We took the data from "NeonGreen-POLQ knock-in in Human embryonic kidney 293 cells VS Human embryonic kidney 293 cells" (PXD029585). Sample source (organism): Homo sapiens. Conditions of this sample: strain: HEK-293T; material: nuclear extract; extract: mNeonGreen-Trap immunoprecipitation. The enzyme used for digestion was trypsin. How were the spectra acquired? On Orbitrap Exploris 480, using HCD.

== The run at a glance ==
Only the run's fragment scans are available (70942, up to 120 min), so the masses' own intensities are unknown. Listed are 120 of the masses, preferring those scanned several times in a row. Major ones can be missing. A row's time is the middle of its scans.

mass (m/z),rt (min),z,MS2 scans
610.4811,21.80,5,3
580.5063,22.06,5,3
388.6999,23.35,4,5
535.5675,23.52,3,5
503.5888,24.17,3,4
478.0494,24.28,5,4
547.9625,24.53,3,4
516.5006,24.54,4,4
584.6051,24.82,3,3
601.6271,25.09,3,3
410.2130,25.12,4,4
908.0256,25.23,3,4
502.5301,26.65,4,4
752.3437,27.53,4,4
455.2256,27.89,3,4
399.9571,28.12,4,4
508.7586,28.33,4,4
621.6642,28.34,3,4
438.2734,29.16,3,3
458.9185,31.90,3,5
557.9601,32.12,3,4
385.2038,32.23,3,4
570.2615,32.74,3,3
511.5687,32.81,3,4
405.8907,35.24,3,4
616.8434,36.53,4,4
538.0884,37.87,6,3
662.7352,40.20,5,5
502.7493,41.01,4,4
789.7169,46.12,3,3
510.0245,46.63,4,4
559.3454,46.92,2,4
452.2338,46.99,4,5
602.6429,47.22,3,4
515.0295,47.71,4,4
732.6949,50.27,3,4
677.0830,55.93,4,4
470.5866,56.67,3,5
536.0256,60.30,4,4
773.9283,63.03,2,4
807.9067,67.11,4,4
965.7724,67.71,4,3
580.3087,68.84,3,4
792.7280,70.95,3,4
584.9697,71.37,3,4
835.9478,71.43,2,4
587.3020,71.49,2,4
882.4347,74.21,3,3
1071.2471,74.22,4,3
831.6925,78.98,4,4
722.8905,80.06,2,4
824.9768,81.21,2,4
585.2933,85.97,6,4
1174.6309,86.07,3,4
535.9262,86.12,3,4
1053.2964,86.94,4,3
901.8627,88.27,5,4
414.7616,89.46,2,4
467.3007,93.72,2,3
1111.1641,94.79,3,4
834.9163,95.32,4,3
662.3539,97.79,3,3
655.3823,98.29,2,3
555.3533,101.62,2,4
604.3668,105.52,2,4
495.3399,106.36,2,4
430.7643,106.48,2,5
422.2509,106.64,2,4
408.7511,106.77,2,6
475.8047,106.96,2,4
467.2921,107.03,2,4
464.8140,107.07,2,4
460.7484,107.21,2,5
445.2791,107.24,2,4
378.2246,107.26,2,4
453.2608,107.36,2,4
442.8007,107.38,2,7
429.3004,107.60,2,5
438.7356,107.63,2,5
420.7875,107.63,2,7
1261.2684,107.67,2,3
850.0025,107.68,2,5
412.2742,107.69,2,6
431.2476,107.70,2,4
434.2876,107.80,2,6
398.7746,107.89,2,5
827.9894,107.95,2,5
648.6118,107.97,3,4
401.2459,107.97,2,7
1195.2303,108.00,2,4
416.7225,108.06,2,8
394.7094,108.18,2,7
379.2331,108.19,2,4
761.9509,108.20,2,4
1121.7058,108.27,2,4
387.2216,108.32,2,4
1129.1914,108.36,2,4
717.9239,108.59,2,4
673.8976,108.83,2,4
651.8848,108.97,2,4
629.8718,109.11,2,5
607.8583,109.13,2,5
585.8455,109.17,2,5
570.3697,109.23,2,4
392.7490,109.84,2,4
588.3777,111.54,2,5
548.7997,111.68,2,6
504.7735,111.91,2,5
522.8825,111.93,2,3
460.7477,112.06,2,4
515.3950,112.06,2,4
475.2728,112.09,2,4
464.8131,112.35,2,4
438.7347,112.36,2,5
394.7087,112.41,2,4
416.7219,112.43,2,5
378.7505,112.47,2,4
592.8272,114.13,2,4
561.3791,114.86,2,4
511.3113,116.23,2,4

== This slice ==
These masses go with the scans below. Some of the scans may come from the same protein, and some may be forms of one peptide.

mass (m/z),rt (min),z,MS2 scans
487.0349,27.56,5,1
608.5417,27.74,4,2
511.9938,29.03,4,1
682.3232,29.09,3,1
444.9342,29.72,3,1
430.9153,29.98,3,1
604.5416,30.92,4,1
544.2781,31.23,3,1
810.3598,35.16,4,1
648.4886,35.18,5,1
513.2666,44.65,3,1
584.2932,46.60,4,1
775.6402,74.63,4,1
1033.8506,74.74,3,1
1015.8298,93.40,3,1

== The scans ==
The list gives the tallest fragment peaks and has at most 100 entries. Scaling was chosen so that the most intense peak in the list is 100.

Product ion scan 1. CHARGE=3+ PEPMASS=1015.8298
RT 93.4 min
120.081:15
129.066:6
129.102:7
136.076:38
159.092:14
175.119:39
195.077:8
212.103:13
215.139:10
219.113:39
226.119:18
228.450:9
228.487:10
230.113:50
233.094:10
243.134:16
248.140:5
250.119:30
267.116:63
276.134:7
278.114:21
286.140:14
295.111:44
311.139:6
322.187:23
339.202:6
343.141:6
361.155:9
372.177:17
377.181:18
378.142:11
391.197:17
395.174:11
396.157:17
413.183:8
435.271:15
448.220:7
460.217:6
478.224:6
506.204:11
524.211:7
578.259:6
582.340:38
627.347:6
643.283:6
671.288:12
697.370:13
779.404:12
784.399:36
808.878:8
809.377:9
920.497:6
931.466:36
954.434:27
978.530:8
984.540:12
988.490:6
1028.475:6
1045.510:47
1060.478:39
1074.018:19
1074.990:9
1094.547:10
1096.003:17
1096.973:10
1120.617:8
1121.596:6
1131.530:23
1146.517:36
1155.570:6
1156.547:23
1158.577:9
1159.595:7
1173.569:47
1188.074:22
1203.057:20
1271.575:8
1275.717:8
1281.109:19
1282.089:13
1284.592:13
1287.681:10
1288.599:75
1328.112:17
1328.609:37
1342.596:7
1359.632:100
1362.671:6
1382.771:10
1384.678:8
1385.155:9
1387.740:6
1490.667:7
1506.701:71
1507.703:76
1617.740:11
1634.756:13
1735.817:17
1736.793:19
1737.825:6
Proposed sequence: LEELWLDGNSLCDTFRDQSTYISAIR
Certainty: 90%
Could also be: n/a
Fragment matches:
  1045.510 y18^2+
  175.119 y1
  136.076 immonium Y
  1131.530 y20^2+
  1188.074 y21^2+
  1736.793 b15
  1281.109 y22^2+
  1074.018 y19^2+
  372.177 b3
  243.134 b2
  120.081 immonium F
  159.092 immonium W
  779.404 y13^2+
  215.139 a2
  988.490 y17^2+
Probable second peptide in the scan: YMTQFADQNFSDFLFR (2+), giving b2 295.111, y2 322.187, b3 396.157, y3 435.271, y4 582.340, b5 671.288, y5 697.370, y6 784.399, y7 931.466, y9 1173.569, y10 1288.599, y11 1359.632, y12 1506.701, y13 1634.756, y14 1735.817

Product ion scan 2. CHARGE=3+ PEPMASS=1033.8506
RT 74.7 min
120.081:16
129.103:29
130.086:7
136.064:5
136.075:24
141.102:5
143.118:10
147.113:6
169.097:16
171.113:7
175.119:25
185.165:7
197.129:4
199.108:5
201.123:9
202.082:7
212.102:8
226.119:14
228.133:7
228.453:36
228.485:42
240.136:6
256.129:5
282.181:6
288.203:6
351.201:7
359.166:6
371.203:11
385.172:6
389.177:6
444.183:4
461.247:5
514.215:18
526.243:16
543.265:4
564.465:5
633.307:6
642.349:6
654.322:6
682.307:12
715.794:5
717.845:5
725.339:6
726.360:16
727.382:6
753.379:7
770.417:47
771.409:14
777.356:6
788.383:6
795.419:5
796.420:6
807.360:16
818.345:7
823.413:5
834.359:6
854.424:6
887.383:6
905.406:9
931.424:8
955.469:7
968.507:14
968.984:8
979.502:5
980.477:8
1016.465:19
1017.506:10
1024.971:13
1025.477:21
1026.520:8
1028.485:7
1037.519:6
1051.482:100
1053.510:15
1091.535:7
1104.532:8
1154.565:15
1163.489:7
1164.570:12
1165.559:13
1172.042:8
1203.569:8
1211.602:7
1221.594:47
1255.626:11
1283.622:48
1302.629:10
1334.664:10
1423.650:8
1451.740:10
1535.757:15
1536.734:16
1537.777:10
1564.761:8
Proposed sequence: GLDRVTQPTGEEPALSNLGLPFSSFDHSK
Certainty: 99%
Could also be: n/a
Fragment matches:
  1051.482 y9
  1283.622 b12
  1221.594 y11
  770.417 b7
  129.103 y1-18
  514.215 int(PTGEE)
  526.243 y9^2+
  726.360 b14^2+
  120.081 immonium F
  169.097 int(PA)
  807.360 y7
  1154.565 b11
  1535.757 y14
  226.119 int(QP)
  968.507 b9
  1165.559 y22^2+
  1164.570 y10
  371.203 y3
  1255.626 a12
  1334.664 y12
  1451.740 b14
  143.118 a2
  201.123 int(VT)
  1203.569 y11-18
  171.113 b2
  228.133 int(NL)
  130.086 y1-17
  202.082 int(SN)
  753.379 b7-17
  633.307 y5
  282.181 int(PAL)
  642.349 b6
  147.113 y1
  385.172 int(PTGE)
  256.129 int(PTG)
  141.102 int(PA-28)
  199.108 int(PT)
  717.845 b14-17^2+

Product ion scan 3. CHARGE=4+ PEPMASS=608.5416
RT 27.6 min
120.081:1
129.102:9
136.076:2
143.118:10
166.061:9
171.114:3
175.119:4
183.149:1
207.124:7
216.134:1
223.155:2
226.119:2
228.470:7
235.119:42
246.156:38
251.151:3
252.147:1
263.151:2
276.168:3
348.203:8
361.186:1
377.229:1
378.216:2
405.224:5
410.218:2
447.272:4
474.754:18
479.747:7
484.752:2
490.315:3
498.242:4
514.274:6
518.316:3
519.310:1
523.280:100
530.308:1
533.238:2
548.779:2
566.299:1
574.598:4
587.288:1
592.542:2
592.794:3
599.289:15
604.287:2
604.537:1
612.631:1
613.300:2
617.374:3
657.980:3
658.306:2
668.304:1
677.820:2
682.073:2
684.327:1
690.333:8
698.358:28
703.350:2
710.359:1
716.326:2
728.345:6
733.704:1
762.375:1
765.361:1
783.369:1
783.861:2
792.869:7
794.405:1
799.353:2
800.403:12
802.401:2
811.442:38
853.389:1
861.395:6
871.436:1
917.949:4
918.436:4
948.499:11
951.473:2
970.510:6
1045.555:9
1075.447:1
Proposed sequence: M[+15.9949]SKPHLHETEEQPYFRETR
Certainty: 90%
Could also be: n/a
Fragment matches:
  690.333 y16^3+
  792.869 y12^2+
  728.345 y11^2+
  861.395 y13^2+
  175.119 y1
  917.949 y14^2+
  574.598 y13^3+
  276.168 y2
  592.794 precursor-64^4+ iso1
  657.980 y15^3+
  592.542 precursor-64^4+
  677.820 y10^2+
  613.300 y9^2+
  136.076 immonium Y
  951.473 y7-17
  548.779 y8^2+
  604.287 precursor-17^4+
  783.861 y12-18^2+
  484.752 y7^2+
  120.081 immonium F
  853.389 b14-18^2+
  710.359 b6
  604.537 precursor-17^4+ iso1
  871.436 y6
  668.304 b11^2+
Probable second peptide in the scan: GIPHLVTHDAR (2+), giving b2 171.114, y2 246.156, b4 405.224, y4 498.242, y5 599.289, b6 617.374, y6 698.358, y7 811.442, y8 948.499, b9 970.510, y9 1045.555

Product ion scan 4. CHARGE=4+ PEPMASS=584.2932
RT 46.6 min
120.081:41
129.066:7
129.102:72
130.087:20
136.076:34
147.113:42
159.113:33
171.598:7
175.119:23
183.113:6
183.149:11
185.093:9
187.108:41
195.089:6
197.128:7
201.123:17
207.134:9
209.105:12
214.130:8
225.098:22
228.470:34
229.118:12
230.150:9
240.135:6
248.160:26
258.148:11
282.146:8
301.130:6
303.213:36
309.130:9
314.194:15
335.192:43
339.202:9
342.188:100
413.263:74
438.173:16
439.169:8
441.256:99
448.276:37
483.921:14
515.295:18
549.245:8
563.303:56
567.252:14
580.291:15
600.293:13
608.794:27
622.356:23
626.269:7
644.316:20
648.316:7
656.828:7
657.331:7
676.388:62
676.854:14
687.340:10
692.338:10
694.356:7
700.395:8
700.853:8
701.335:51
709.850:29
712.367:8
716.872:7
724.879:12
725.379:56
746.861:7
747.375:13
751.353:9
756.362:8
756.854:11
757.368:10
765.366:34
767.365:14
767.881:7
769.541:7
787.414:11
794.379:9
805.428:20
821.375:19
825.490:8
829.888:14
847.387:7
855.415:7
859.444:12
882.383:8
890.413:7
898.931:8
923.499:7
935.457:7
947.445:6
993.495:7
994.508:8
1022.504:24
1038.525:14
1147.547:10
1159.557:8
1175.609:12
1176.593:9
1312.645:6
Proposed sequence: RGQVPSSFYHGANQELDLSTK
Certainty: 99%
Could also be: n/a
Fragment matches:
  342.188 b3
  441.256 b4
  413.263 a4
  129.102 y1-18
  676.388 y6
  563.303 y5
  701.335 b13^2+
  335.192 y3
  147.113 y1
  120.081 immonium F
  448.276 y4
  136.076 immonium Y
  765.366 b14^2+
  608.794 b11^2+
  248.160 y2
  1022.504 b9
  805.428 y7
  644.316 b12^2+
  130.087 y1-17
  821.375 b15-17^2+
  201.123 int(LS)
  580.291 b10^2+
  314.194 a3
  829.888 b15^2+
  229.118 int(LD)
  859.444 b8
  756.854 b14-17^2+
  787.414 y7-18
  692.338 b13-18^2+
  185.093 int(PS)
  230.150 y2-18
  898.931 y16^2+
  214.130 b2
  756.362 b14-18^2+
  1159.557 b10
  712.367 b7
  994.508 a9
  648.316 y12-17^2+
  129.066 int(GA)
  855.415 y15^2+
  171.598 b3^2+
  657.331 y12^2+ iso1
  656.828 y12^2+
  197.128 int(VP)
  890.413 y16-17^2+
  301.130 int(YH)
  195.089 int(HG)
  1312.645 y12
  183.113 int(LS-18)
  947.445 y17^2+

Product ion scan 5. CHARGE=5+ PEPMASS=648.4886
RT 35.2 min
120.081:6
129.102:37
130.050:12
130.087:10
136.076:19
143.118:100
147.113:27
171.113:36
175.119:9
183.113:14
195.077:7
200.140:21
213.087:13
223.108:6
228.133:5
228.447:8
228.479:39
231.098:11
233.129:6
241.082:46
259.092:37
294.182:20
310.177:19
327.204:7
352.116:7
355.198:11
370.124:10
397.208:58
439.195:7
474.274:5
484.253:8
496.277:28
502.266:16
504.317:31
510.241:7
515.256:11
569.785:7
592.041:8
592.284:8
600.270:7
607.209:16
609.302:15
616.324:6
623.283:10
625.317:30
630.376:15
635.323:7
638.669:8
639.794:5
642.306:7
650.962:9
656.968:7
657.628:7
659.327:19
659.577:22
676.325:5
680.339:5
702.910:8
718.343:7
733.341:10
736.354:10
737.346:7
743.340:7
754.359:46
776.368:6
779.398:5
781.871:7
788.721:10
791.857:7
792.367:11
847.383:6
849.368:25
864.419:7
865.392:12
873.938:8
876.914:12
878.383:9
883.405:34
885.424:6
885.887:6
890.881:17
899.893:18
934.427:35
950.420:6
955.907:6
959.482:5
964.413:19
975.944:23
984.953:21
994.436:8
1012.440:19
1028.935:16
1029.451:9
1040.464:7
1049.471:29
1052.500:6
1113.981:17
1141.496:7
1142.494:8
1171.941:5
Proposed sequence: AVSDVHAVKEDRENSDDTEEEEEEVSYK
Certainty: 99%
Could also be: n/a
Fragment matches:
  143.118 a2
  397.208 y3
  754.359 y6
  241.082 int(EE-18)
  259.092 int(EE)
  129.102 y1-18
  171.113 b2
  934.427 b17^2+
  883.405 y7
  625.317 y5
  1049.471 b19^2+
  496.277 y4
  147.113 y1
  975.944 b18-18^2+
  984.953 b18^2+
  1012.440 y8
  310.177 y2
  136.076 immonium Y
  1113.981 b20^2+
  609.302 b6
  213.087 int(TE-18)
  876.914 b16^2+
  865.392 y7-18
  231.098 int(TE)
  623.283 b17^3+
  736.354 y6-18
  130.087 y1-17
  994.436 y25^3+
  1142.494 y9 iso1
  439.195 int(SDVH)
  737.346 y6-17
  1040.464 b19-18^2+
  1141.496 y9
  656.968 b18^3+
  680.339 b7
  779.398 b8

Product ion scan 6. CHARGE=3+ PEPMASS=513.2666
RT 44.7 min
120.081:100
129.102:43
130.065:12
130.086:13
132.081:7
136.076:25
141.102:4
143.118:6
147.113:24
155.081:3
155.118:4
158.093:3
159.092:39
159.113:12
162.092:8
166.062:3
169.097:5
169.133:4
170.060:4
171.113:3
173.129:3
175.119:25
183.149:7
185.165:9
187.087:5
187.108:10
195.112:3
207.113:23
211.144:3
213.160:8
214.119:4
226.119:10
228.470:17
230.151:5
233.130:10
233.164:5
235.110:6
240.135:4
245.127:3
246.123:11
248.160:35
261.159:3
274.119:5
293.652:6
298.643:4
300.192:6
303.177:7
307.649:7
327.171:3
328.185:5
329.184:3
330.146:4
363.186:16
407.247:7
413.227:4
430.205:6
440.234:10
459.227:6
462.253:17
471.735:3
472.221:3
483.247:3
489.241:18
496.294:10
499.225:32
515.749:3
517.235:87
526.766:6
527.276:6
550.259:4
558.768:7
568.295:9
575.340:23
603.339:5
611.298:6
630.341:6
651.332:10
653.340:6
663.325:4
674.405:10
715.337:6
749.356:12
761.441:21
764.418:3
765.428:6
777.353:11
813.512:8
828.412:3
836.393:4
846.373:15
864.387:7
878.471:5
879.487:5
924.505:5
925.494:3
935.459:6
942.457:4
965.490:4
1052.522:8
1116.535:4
Proposed sequence: RESGSPYSVLVDTK
Certainty: 99%
Could also be: n/a
Fragment matches:
  517.235 b5
  129.102 y1-18
  248.160 y2
  499.225 b5-18
  136.076 immonium Y
  147.113 y1
  575.340 y5
  761.441 y7
  489.241 a5
  462.253 y4
  363.186 y3
  846.373 b8-18
  130.086 y1-17
  749.356 a7
  777.353 b7
  674.405 y6
  864.387 b8
  307.649 b6^2+
  430.205 b4
  300.192 int(SVL)
  230.151 y2-18
  924.505 y8
  328.185 int(LVD)
  836.393 a8
  298.643 b6-18^2+
Probable second peptide in the scan: FSWSSNLM[+15.9949]QHQR (3+), giving y1 175.119, b2 235.110, y2 303.177, y3 440.234, y4 568.295, y6 828.412, y7 942.457

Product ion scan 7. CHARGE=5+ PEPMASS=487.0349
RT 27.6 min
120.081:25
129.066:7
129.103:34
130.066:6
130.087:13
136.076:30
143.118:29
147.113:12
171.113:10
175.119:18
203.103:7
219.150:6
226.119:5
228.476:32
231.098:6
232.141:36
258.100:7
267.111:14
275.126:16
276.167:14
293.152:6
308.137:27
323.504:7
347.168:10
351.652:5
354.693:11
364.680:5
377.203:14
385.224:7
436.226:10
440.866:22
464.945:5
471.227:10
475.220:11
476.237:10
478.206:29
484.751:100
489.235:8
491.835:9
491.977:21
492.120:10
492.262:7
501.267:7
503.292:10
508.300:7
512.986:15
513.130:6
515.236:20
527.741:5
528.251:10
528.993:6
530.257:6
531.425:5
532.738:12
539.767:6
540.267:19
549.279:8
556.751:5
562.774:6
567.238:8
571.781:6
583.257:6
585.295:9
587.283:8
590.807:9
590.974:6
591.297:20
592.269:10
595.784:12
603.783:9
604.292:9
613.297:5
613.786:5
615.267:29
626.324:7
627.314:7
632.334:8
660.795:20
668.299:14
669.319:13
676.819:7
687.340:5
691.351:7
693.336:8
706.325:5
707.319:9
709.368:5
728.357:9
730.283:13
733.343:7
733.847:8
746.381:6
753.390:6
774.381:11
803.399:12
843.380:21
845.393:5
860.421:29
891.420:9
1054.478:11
The same neutral mass as scan 3, in a different charge state and at about the same time. Recurring here: scan 3's b11^2+, y1, y2, y7^2+ and y9^2+.
Proposed sequence: M[+15.9949]SKPHLHETEEQPYFRETR
Certainty: 90%
Could also be: n/a
Fragment matches:
  484.751 y7^2+
  136.076 immonium Y
  120.081 immonium F
  540.267 y8-17^2+
  175.119 y1
  668.299 b11^2+
  276.167 y2
  354.693 y5^2+
  476.237 y7-17^2+
  436.226 y6^2+
  604.292 y9-18^2+
  603.783 b10^2+
  693.336 b6-17
  323.504 y7^3+
  691.351 y5-17
  530.257 b9-18^2+
  613.297 y9^2+
Probable second peptide in the scan: HHEYYLHMDGR (3+), giving y2 232.141, b2 275.126, y3 347.168, y4 478.206, y5 615.267, y6 728.357, b6 843.380, y7 891.420, y8 1054.478

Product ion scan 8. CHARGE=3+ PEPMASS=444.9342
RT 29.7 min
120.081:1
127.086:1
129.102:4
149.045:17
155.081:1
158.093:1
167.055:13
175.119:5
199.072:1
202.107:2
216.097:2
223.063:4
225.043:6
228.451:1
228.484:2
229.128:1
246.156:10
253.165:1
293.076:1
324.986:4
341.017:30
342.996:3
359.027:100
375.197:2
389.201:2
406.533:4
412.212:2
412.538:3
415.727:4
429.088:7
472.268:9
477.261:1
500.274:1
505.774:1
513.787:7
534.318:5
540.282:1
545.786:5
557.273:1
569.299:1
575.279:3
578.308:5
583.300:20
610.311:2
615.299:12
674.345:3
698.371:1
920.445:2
Proposed sequence: unidentified

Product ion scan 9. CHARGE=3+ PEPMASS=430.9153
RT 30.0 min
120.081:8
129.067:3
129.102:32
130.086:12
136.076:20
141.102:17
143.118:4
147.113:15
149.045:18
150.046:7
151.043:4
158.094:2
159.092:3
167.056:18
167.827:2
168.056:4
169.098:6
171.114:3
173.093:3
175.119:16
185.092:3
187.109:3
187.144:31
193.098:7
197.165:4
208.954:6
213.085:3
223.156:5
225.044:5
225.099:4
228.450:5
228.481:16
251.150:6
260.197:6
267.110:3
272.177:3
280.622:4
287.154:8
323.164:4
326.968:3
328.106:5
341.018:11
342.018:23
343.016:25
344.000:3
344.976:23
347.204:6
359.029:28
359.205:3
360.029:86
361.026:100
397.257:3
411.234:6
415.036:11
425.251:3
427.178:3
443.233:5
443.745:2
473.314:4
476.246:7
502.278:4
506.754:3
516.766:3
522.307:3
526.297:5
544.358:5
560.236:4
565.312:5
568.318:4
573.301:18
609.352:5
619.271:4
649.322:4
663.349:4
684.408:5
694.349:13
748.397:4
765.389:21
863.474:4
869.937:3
Proposed sequence: KLWSLHEHIK
Certainty: 90%
Could also be: n/a
Fragment matches:
  129.102 y1-18
  147.113 y1
  130.086 y1-17
  260.197 y2
  411.234 b3-17
  526.297 y4
  863.474 y7
  159.092 immonium W
  397.257 y3
  516.766 y8-17^2+

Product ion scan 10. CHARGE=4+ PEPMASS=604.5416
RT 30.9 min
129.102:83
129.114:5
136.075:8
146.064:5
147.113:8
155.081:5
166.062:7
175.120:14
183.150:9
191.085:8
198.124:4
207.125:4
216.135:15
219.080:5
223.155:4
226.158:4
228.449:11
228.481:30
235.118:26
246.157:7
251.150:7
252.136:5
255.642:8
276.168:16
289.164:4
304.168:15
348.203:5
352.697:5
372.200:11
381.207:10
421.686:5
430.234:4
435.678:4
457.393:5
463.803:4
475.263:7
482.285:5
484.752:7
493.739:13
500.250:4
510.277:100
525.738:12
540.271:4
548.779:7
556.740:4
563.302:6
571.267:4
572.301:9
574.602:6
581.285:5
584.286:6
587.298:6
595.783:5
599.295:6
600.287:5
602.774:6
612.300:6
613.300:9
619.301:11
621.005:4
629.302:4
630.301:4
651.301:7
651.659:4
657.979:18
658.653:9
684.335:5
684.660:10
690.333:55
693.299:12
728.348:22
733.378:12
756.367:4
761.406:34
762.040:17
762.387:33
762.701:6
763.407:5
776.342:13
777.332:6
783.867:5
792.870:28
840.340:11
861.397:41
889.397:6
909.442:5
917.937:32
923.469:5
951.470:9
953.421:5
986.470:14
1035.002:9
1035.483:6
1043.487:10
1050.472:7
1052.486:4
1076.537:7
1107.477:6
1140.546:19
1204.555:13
Compared with scan 3, this peptide measures about 16.00 Da lighter. Recurring here: scan 3's y9^2+, y11^2+, y12^2+, y13^2+, y13^3+, y14^2+, y15^3+ and y16^3+.
Proposed sequence: MSKPHLHETEEQPYFRETR
Certainty: 99%
Could also be: n/a
Fragment matches:
  690.333 y16^3+
  861.397 y13^2+
  917.937 y14^2+
  792.870 y12^2+
  728.348 y11^2+
  657.979 y15^3+
  762.040 y18^3+
  276.168 y2
  175.120 y1
  986.470 y15^2+
  613.300 y9^2+
  951.470 y7-17
  1035.002 y16^2+
  191.085 a2
  136.075 immonium Y
  651.301 b11-18^2+
  484.752 y7^2+
  548.779 y8^2+
  612.300 y14^3+
  574.602 y13^3+
  348.203 int(PHL)
  600.287 precursor-17^4+
  783.867 y12-18^2+
  909.442 y14-17^2+
  129.114 immonium R
  219.080 b2
  595.783 b10^2+
  581.285 b5
  540.271 y8-17^2+

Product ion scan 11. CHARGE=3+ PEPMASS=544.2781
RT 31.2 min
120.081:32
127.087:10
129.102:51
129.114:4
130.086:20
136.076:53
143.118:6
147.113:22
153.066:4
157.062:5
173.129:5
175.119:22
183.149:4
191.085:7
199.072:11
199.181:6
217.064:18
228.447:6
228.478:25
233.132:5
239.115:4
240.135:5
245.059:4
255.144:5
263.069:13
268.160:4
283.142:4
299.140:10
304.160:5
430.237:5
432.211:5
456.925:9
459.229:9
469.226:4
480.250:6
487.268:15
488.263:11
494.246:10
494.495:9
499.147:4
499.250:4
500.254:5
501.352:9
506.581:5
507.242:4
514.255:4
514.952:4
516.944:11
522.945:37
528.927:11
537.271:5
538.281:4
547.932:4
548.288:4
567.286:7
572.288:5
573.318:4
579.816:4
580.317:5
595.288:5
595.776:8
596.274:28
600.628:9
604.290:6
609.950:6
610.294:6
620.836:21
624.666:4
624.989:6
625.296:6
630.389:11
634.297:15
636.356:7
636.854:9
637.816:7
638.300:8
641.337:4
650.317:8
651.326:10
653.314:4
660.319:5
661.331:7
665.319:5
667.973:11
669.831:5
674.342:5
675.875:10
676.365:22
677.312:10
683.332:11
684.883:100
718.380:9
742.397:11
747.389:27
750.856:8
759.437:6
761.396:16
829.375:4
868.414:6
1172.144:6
Proposed sequence: M[+15.9949]DPLRNEEEVRVK
Certainty: 99%
Could also be: n/a
Fragment matches:
  684.883 y11^2+
  129.102 y1-18
  522.945 precursor-64^3+
  147.113 y1
  676.365 y11-17^2+
  130.086 y1-17
  263.069 b2
  199.072 b2-64
  630.389 y5
  742.397 y12^2+
  675.875 y11-18^2+
  501.352 y4
  636.854 y10^2+ iso1
  456.925 y11^3+
  636.356 y10^2+
  759.437 y6
  580.317 y9^2+ iso1
  538.281 precursor-18^3+
  579.816 y9^2+
  245.059 b2-18
  129.114 immonium R

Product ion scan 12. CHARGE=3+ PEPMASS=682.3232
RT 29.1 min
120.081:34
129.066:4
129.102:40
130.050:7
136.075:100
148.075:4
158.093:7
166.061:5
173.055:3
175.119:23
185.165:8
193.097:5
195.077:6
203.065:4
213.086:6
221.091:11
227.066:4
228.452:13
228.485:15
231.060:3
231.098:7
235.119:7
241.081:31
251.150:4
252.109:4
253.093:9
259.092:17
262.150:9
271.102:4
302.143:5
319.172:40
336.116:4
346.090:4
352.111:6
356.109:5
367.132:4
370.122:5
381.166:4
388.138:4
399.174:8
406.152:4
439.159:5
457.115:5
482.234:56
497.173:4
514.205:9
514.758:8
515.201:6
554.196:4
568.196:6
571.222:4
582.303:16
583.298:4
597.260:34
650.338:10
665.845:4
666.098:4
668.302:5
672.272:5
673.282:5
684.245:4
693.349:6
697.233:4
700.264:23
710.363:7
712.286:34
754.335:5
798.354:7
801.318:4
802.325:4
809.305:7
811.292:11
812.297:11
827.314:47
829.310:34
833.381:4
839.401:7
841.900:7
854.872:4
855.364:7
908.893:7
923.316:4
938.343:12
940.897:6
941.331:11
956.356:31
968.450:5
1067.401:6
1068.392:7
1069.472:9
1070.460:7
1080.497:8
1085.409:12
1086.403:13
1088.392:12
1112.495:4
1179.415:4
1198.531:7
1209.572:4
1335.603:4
Against scan 3, this peptide measures about 386.19 Da lighter. Recurring here: scan 3's b6, b11^2+ and y1.
Proposed sequence: M[+15.9949]SKPHLHETEEQPYFR
Certainty: 99%
Could also be: n/a
Fragment matches:
  136.075 immonium Y
  120.081 immonium F
  175.119 y1
  582.303 y4
  1198.531 y9
  710.363 b6
  841.900 y13^2+
  158.093 y1-17
  839.401 y6
  668.302 b11^2+
  968.450 y7
  1335.603 b11
  833.381 y13-17^2+
Probable second peptide in the scan: FNHDGEEEEEDDDYGSR (3+), giving y2 262.150, y3 319.172, b3 399.174, y4 482.234, b4 514.205, b5 571.222, y5 597.260, b6 700.264, y6 712.286, y7 827.314, b7 829.310, y8 956.356

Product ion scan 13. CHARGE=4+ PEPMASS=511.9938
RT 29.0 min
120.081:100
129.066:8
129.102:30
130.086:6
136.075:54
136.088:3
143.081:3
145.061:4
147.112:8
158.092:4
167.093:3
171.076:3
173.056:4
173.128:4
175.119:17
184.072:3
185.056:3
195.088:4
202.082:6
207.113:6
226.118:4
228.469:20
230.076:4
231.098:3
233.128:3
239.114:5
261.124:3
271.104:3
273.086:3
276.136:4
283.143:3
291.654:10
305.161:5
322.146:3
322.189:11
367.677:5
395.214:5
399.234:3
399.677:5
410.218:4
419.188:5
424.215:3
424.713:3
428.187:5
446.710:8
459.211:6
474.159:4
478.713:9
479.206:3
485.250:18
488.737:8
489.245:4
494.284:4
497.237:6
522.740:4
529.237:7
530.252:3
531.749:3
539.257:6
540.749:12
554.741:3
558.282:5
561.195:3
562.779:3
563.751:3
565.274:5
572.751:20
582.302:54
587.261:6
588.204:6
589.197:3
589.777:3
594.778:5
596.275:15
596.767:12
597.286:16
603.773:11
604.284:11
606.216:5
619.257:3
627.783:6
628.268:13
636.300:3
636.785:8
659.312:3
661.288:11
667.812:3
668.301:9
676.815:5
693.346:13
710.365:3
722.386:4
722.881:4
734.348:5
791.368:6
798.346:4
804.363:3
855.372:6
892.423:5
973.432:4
The same neutral mass as scan 12, in a different charge state and at about the same time. The peaks in common include scan 12's b6, b11^2+, y1 and y4.
Proposed sequence: M[+15.9949]SKPHLHETEEQPYFR
Certainty: 99%
Could also be: n/a
Fragment matches:
  120.081 immonium F
  136.075 immonium Y
  582.302 y4
  485.250 y3
  175.119 y1
  597.286 b5
  693.346 b6-17
  603.773 b10^2+
  322.189 y2
  291.654 y4^2+
  668.301 b11^2+
  488.737 b8^2+
  539.257 b9^2+
  594.778 b10-18^2+
  305.161 y2-17
  565.274 y4-17
  226.118 int(QP)
  158.092 y1-17
  530.252 b9-18^2+
  424.713 b7^2+ iso1
  233.128 int(PY-28)
  283.143 b7^3+
  424.215 b7^2+
  171.076 b2-64
  710.365 b6
  231.098 int(ET)
  261.124 int(PY)
Probable second peptide in the scan: YGDGGSSFQSTTGHCVHM[+15.9949]R (4+), giving y3 459.211, y4 558.282, y5 661.288, y6 798.346, y7 855.372

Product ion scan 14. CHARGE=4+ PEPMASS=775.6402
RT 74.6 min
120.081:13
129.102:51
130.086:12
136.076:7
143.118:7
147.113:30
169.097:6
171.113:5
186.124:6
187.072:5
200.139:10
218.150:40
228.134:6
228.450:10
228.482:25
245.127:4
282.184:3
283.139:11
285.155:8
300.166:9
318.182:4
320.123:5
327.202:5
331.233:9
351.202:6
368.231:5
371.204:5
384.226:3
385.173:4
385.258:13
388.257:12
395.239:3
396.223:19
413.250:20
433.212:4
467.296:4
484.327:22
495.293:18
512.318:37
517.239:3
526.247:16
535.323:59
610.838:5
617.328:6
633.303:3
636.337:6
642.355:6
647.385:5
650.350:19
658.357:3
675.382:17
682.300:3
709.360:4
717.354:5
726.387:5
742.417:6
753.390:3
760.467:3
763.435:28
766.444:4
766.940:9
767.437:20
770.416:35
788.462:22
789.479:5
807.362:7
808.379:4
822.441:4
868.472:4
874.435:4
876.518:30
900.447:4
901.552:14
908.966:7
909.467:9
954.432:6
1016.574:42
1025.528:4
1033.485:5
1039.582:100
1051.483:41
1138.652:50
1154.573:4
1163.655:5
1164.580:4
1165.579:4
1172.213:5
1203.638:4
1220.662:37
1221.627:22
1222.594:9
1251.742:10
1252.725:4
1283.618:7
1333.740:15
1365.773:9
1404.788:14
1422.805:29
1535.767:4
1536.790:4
Same neutral mass as scan 2, in a different charge state and at about the same time. Shared peaks include that scan's y3, y5, y7, y9, y9^2+, y10, y14 and y22^2+.
Proposed sequence: GLDRVTQPTGEEPALSNLGLPFSSFDHSK
Certainty: 99%
Could also be: n/a
Fragment matches:
  129.102 y1-18
  1051.483 y9
  770.416 b7
  147.113 y1
  526.247 y9^2+
  120.081 immonium F
  130.086 y1-17
  909.467 y17^2+ iso1
  807.362 y7
  143.118 a2
  1283.618 b12
  908.966 y17^2+
  642.355 b6
  954.432 y8
  742.417 a7
  371.204 y3
  717.354 b14-18^2+
  171.113 b2
  1033.485 y9-18
  874.435 b17-18^2+
  1165.579 y22^2+
  1025.528 b10
  900.447 y17-17^2+
  1535.767 y14
  1154.573 b11
  1164.580 y10
  633.303 y5
  517.239 y9-18^2+
  753.390 b7-17
Probable second peptide in the scan: KGNLVYIIDFGLAK (2+), giving b2 186.124, y2 218.150, b3 300.166, y3 331.233, y4 388.257, b4 413.250, b5 512.318, y5 535.323, y6 650.350, b6 675.382, y7 763.435, b7 788.462, y8 876.518, b8 901.552, b9 1016.574, y9 1039.582, y10 1138.652, b10 1163.655, b11 1220.662, y11 1251.742, y12 1365.773, b13 1404.788, y13 1422.805

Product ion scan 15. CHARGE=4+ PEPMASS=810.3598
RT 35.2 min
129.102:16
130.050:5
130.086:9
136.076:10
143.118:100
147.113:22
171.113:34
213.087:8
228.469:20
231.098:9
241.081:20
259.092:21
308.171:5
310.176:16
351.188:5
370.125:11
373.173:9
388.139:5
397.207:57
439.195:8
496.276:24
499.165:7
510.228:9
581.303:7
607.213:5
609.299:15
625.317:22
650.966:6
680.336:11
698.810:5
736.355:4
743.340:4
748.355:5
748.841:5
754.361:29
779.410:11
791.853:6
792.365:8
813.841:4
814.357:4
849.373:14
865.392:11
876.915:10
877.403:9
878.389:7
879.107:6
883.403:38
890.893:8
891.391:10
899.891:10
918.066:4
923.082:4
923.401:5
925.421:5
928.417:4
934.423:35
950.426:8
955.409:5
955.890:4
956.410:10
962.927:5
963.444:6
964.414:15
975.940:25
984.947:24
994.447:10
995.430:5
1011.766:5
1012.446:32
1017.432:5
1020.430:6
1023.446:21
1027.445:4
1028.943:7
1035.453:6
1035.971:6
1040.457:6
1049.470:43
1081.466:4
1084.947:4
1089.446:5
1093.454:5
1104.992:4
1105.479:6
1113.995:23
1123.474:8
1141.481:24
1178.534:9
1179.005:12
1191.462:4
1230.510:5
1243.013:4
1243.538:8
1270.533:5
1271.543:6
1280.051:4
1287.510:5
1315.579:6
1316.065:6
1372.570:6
Same neutral mass as scan 5, in a different charge state and at about the same time. The peaks in common include that scan's y2, y3, y4, y5, y6, y7, y8 and y9.
Proposed sequence: AVSDVHAVKEDRENSDDTEEEEEEVSYK
Certainty: 99%
Could also be: n/a
Fragment matches:
  143.118 a2
  397.207 y3
  1049.470 b19^2+
  883.403 y7
  934.423 b17^2+
  171.113 b2
  1012.446 y8
  754.361 y6
  975.940 b18-18^2+
  1141.481 y9
  496.276 y4
  984.947 b18^2+
  1113.995 b20^2+
  147.113 y1
  625.317 y5
  259.092 int(EE)
  1023.446 y26^3+
  241.081 int(EE-18)
  129.102 y1-18
  310.176 y2
  609.299 b6
  865.392 y7-18
  680.336 b7
  779.410 b8
  876.915 b16^2+
  136.076 immonium Y
  130.086 y1-17
  373.173 b4
  231.098 int(TE)
  1123.474 y9-18
  213.087 int(TE-18)
  439.195 int(SDVH)
  581.303 a6
  1315.579 y22^2+
  1271.543 y21-17^2+
  1105.479 b20-17^2+
  1040.457 b19-18^2+
  1230.510 y20^2+
  995.430 y8-17
  1270.533 y10
  925.421 b17-18^2+
  308.171 int(VHA)
  736.355 y6-18
  1280.051 y21^2+
  1104.992 b20-18^2+

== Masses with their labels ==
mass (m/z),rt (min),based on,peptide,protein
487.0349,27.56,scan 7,M[+15.9949]SKPHLHETEEQPYFRETR,ZNF652
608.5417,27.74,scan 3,M[+15.9949]SKPHLHETEEQPYFRETR,ZNF652
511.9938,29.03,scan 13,M[+15.9949]SKPHLHETEEQPYFR,ZNF652
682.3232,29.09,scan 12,M[+15.9949]SKPHLHETEEQPYFR,ZNF652
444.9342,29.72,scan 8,not assigned,-
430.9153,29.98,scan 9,KLWSLHEHIK,ZNF652
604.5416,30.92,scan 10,MSKPHLHETEEQPYFRETR,ZNF652
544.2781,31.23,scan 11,M[+15.9949]DPLRNEEEVRVK,PCGF1
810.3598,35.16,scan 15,AVSDVHAVKEDRENSDDTEEEEEEVSYK,ZNF652
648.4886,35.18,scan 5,AVSDVHAVKEDRENSDDTEEEEEEVSYK,ZNF652
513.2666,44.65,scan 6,RESGSPYSVLVDTK,ZNF652
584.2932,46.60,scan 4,RGQVPSSFYHGANQELDLSTK,ZNF652
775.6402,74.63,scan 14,GLDRVTQPTGEEPALSNLGLPFSSFDHSK,PCGF1
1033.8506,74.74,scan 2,GLDRVTQPTGEEPALSNLGLPFSSFDHSK,PCGF1
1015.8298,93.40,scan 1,LEELWLDGNSLCDTFRDQSTYISAIR,NXF1

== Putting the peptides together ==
- Scans 2, 11 and 14: 2 peptides of Polycomb group RING finger protein 1 (PCGF1, Q9BSM1). These scans cover residues 25-37 and 131-159 of its 259 residues.
- Scans 3, 4, 5, 6, 7, 9, 10, 12, 13 and 15: 6 peptides of Zinc finger protein 652 (ZNF652, Q9Y2D9). These scans cover residues 29-49, 53-113 and 310-319 of its 606 residues.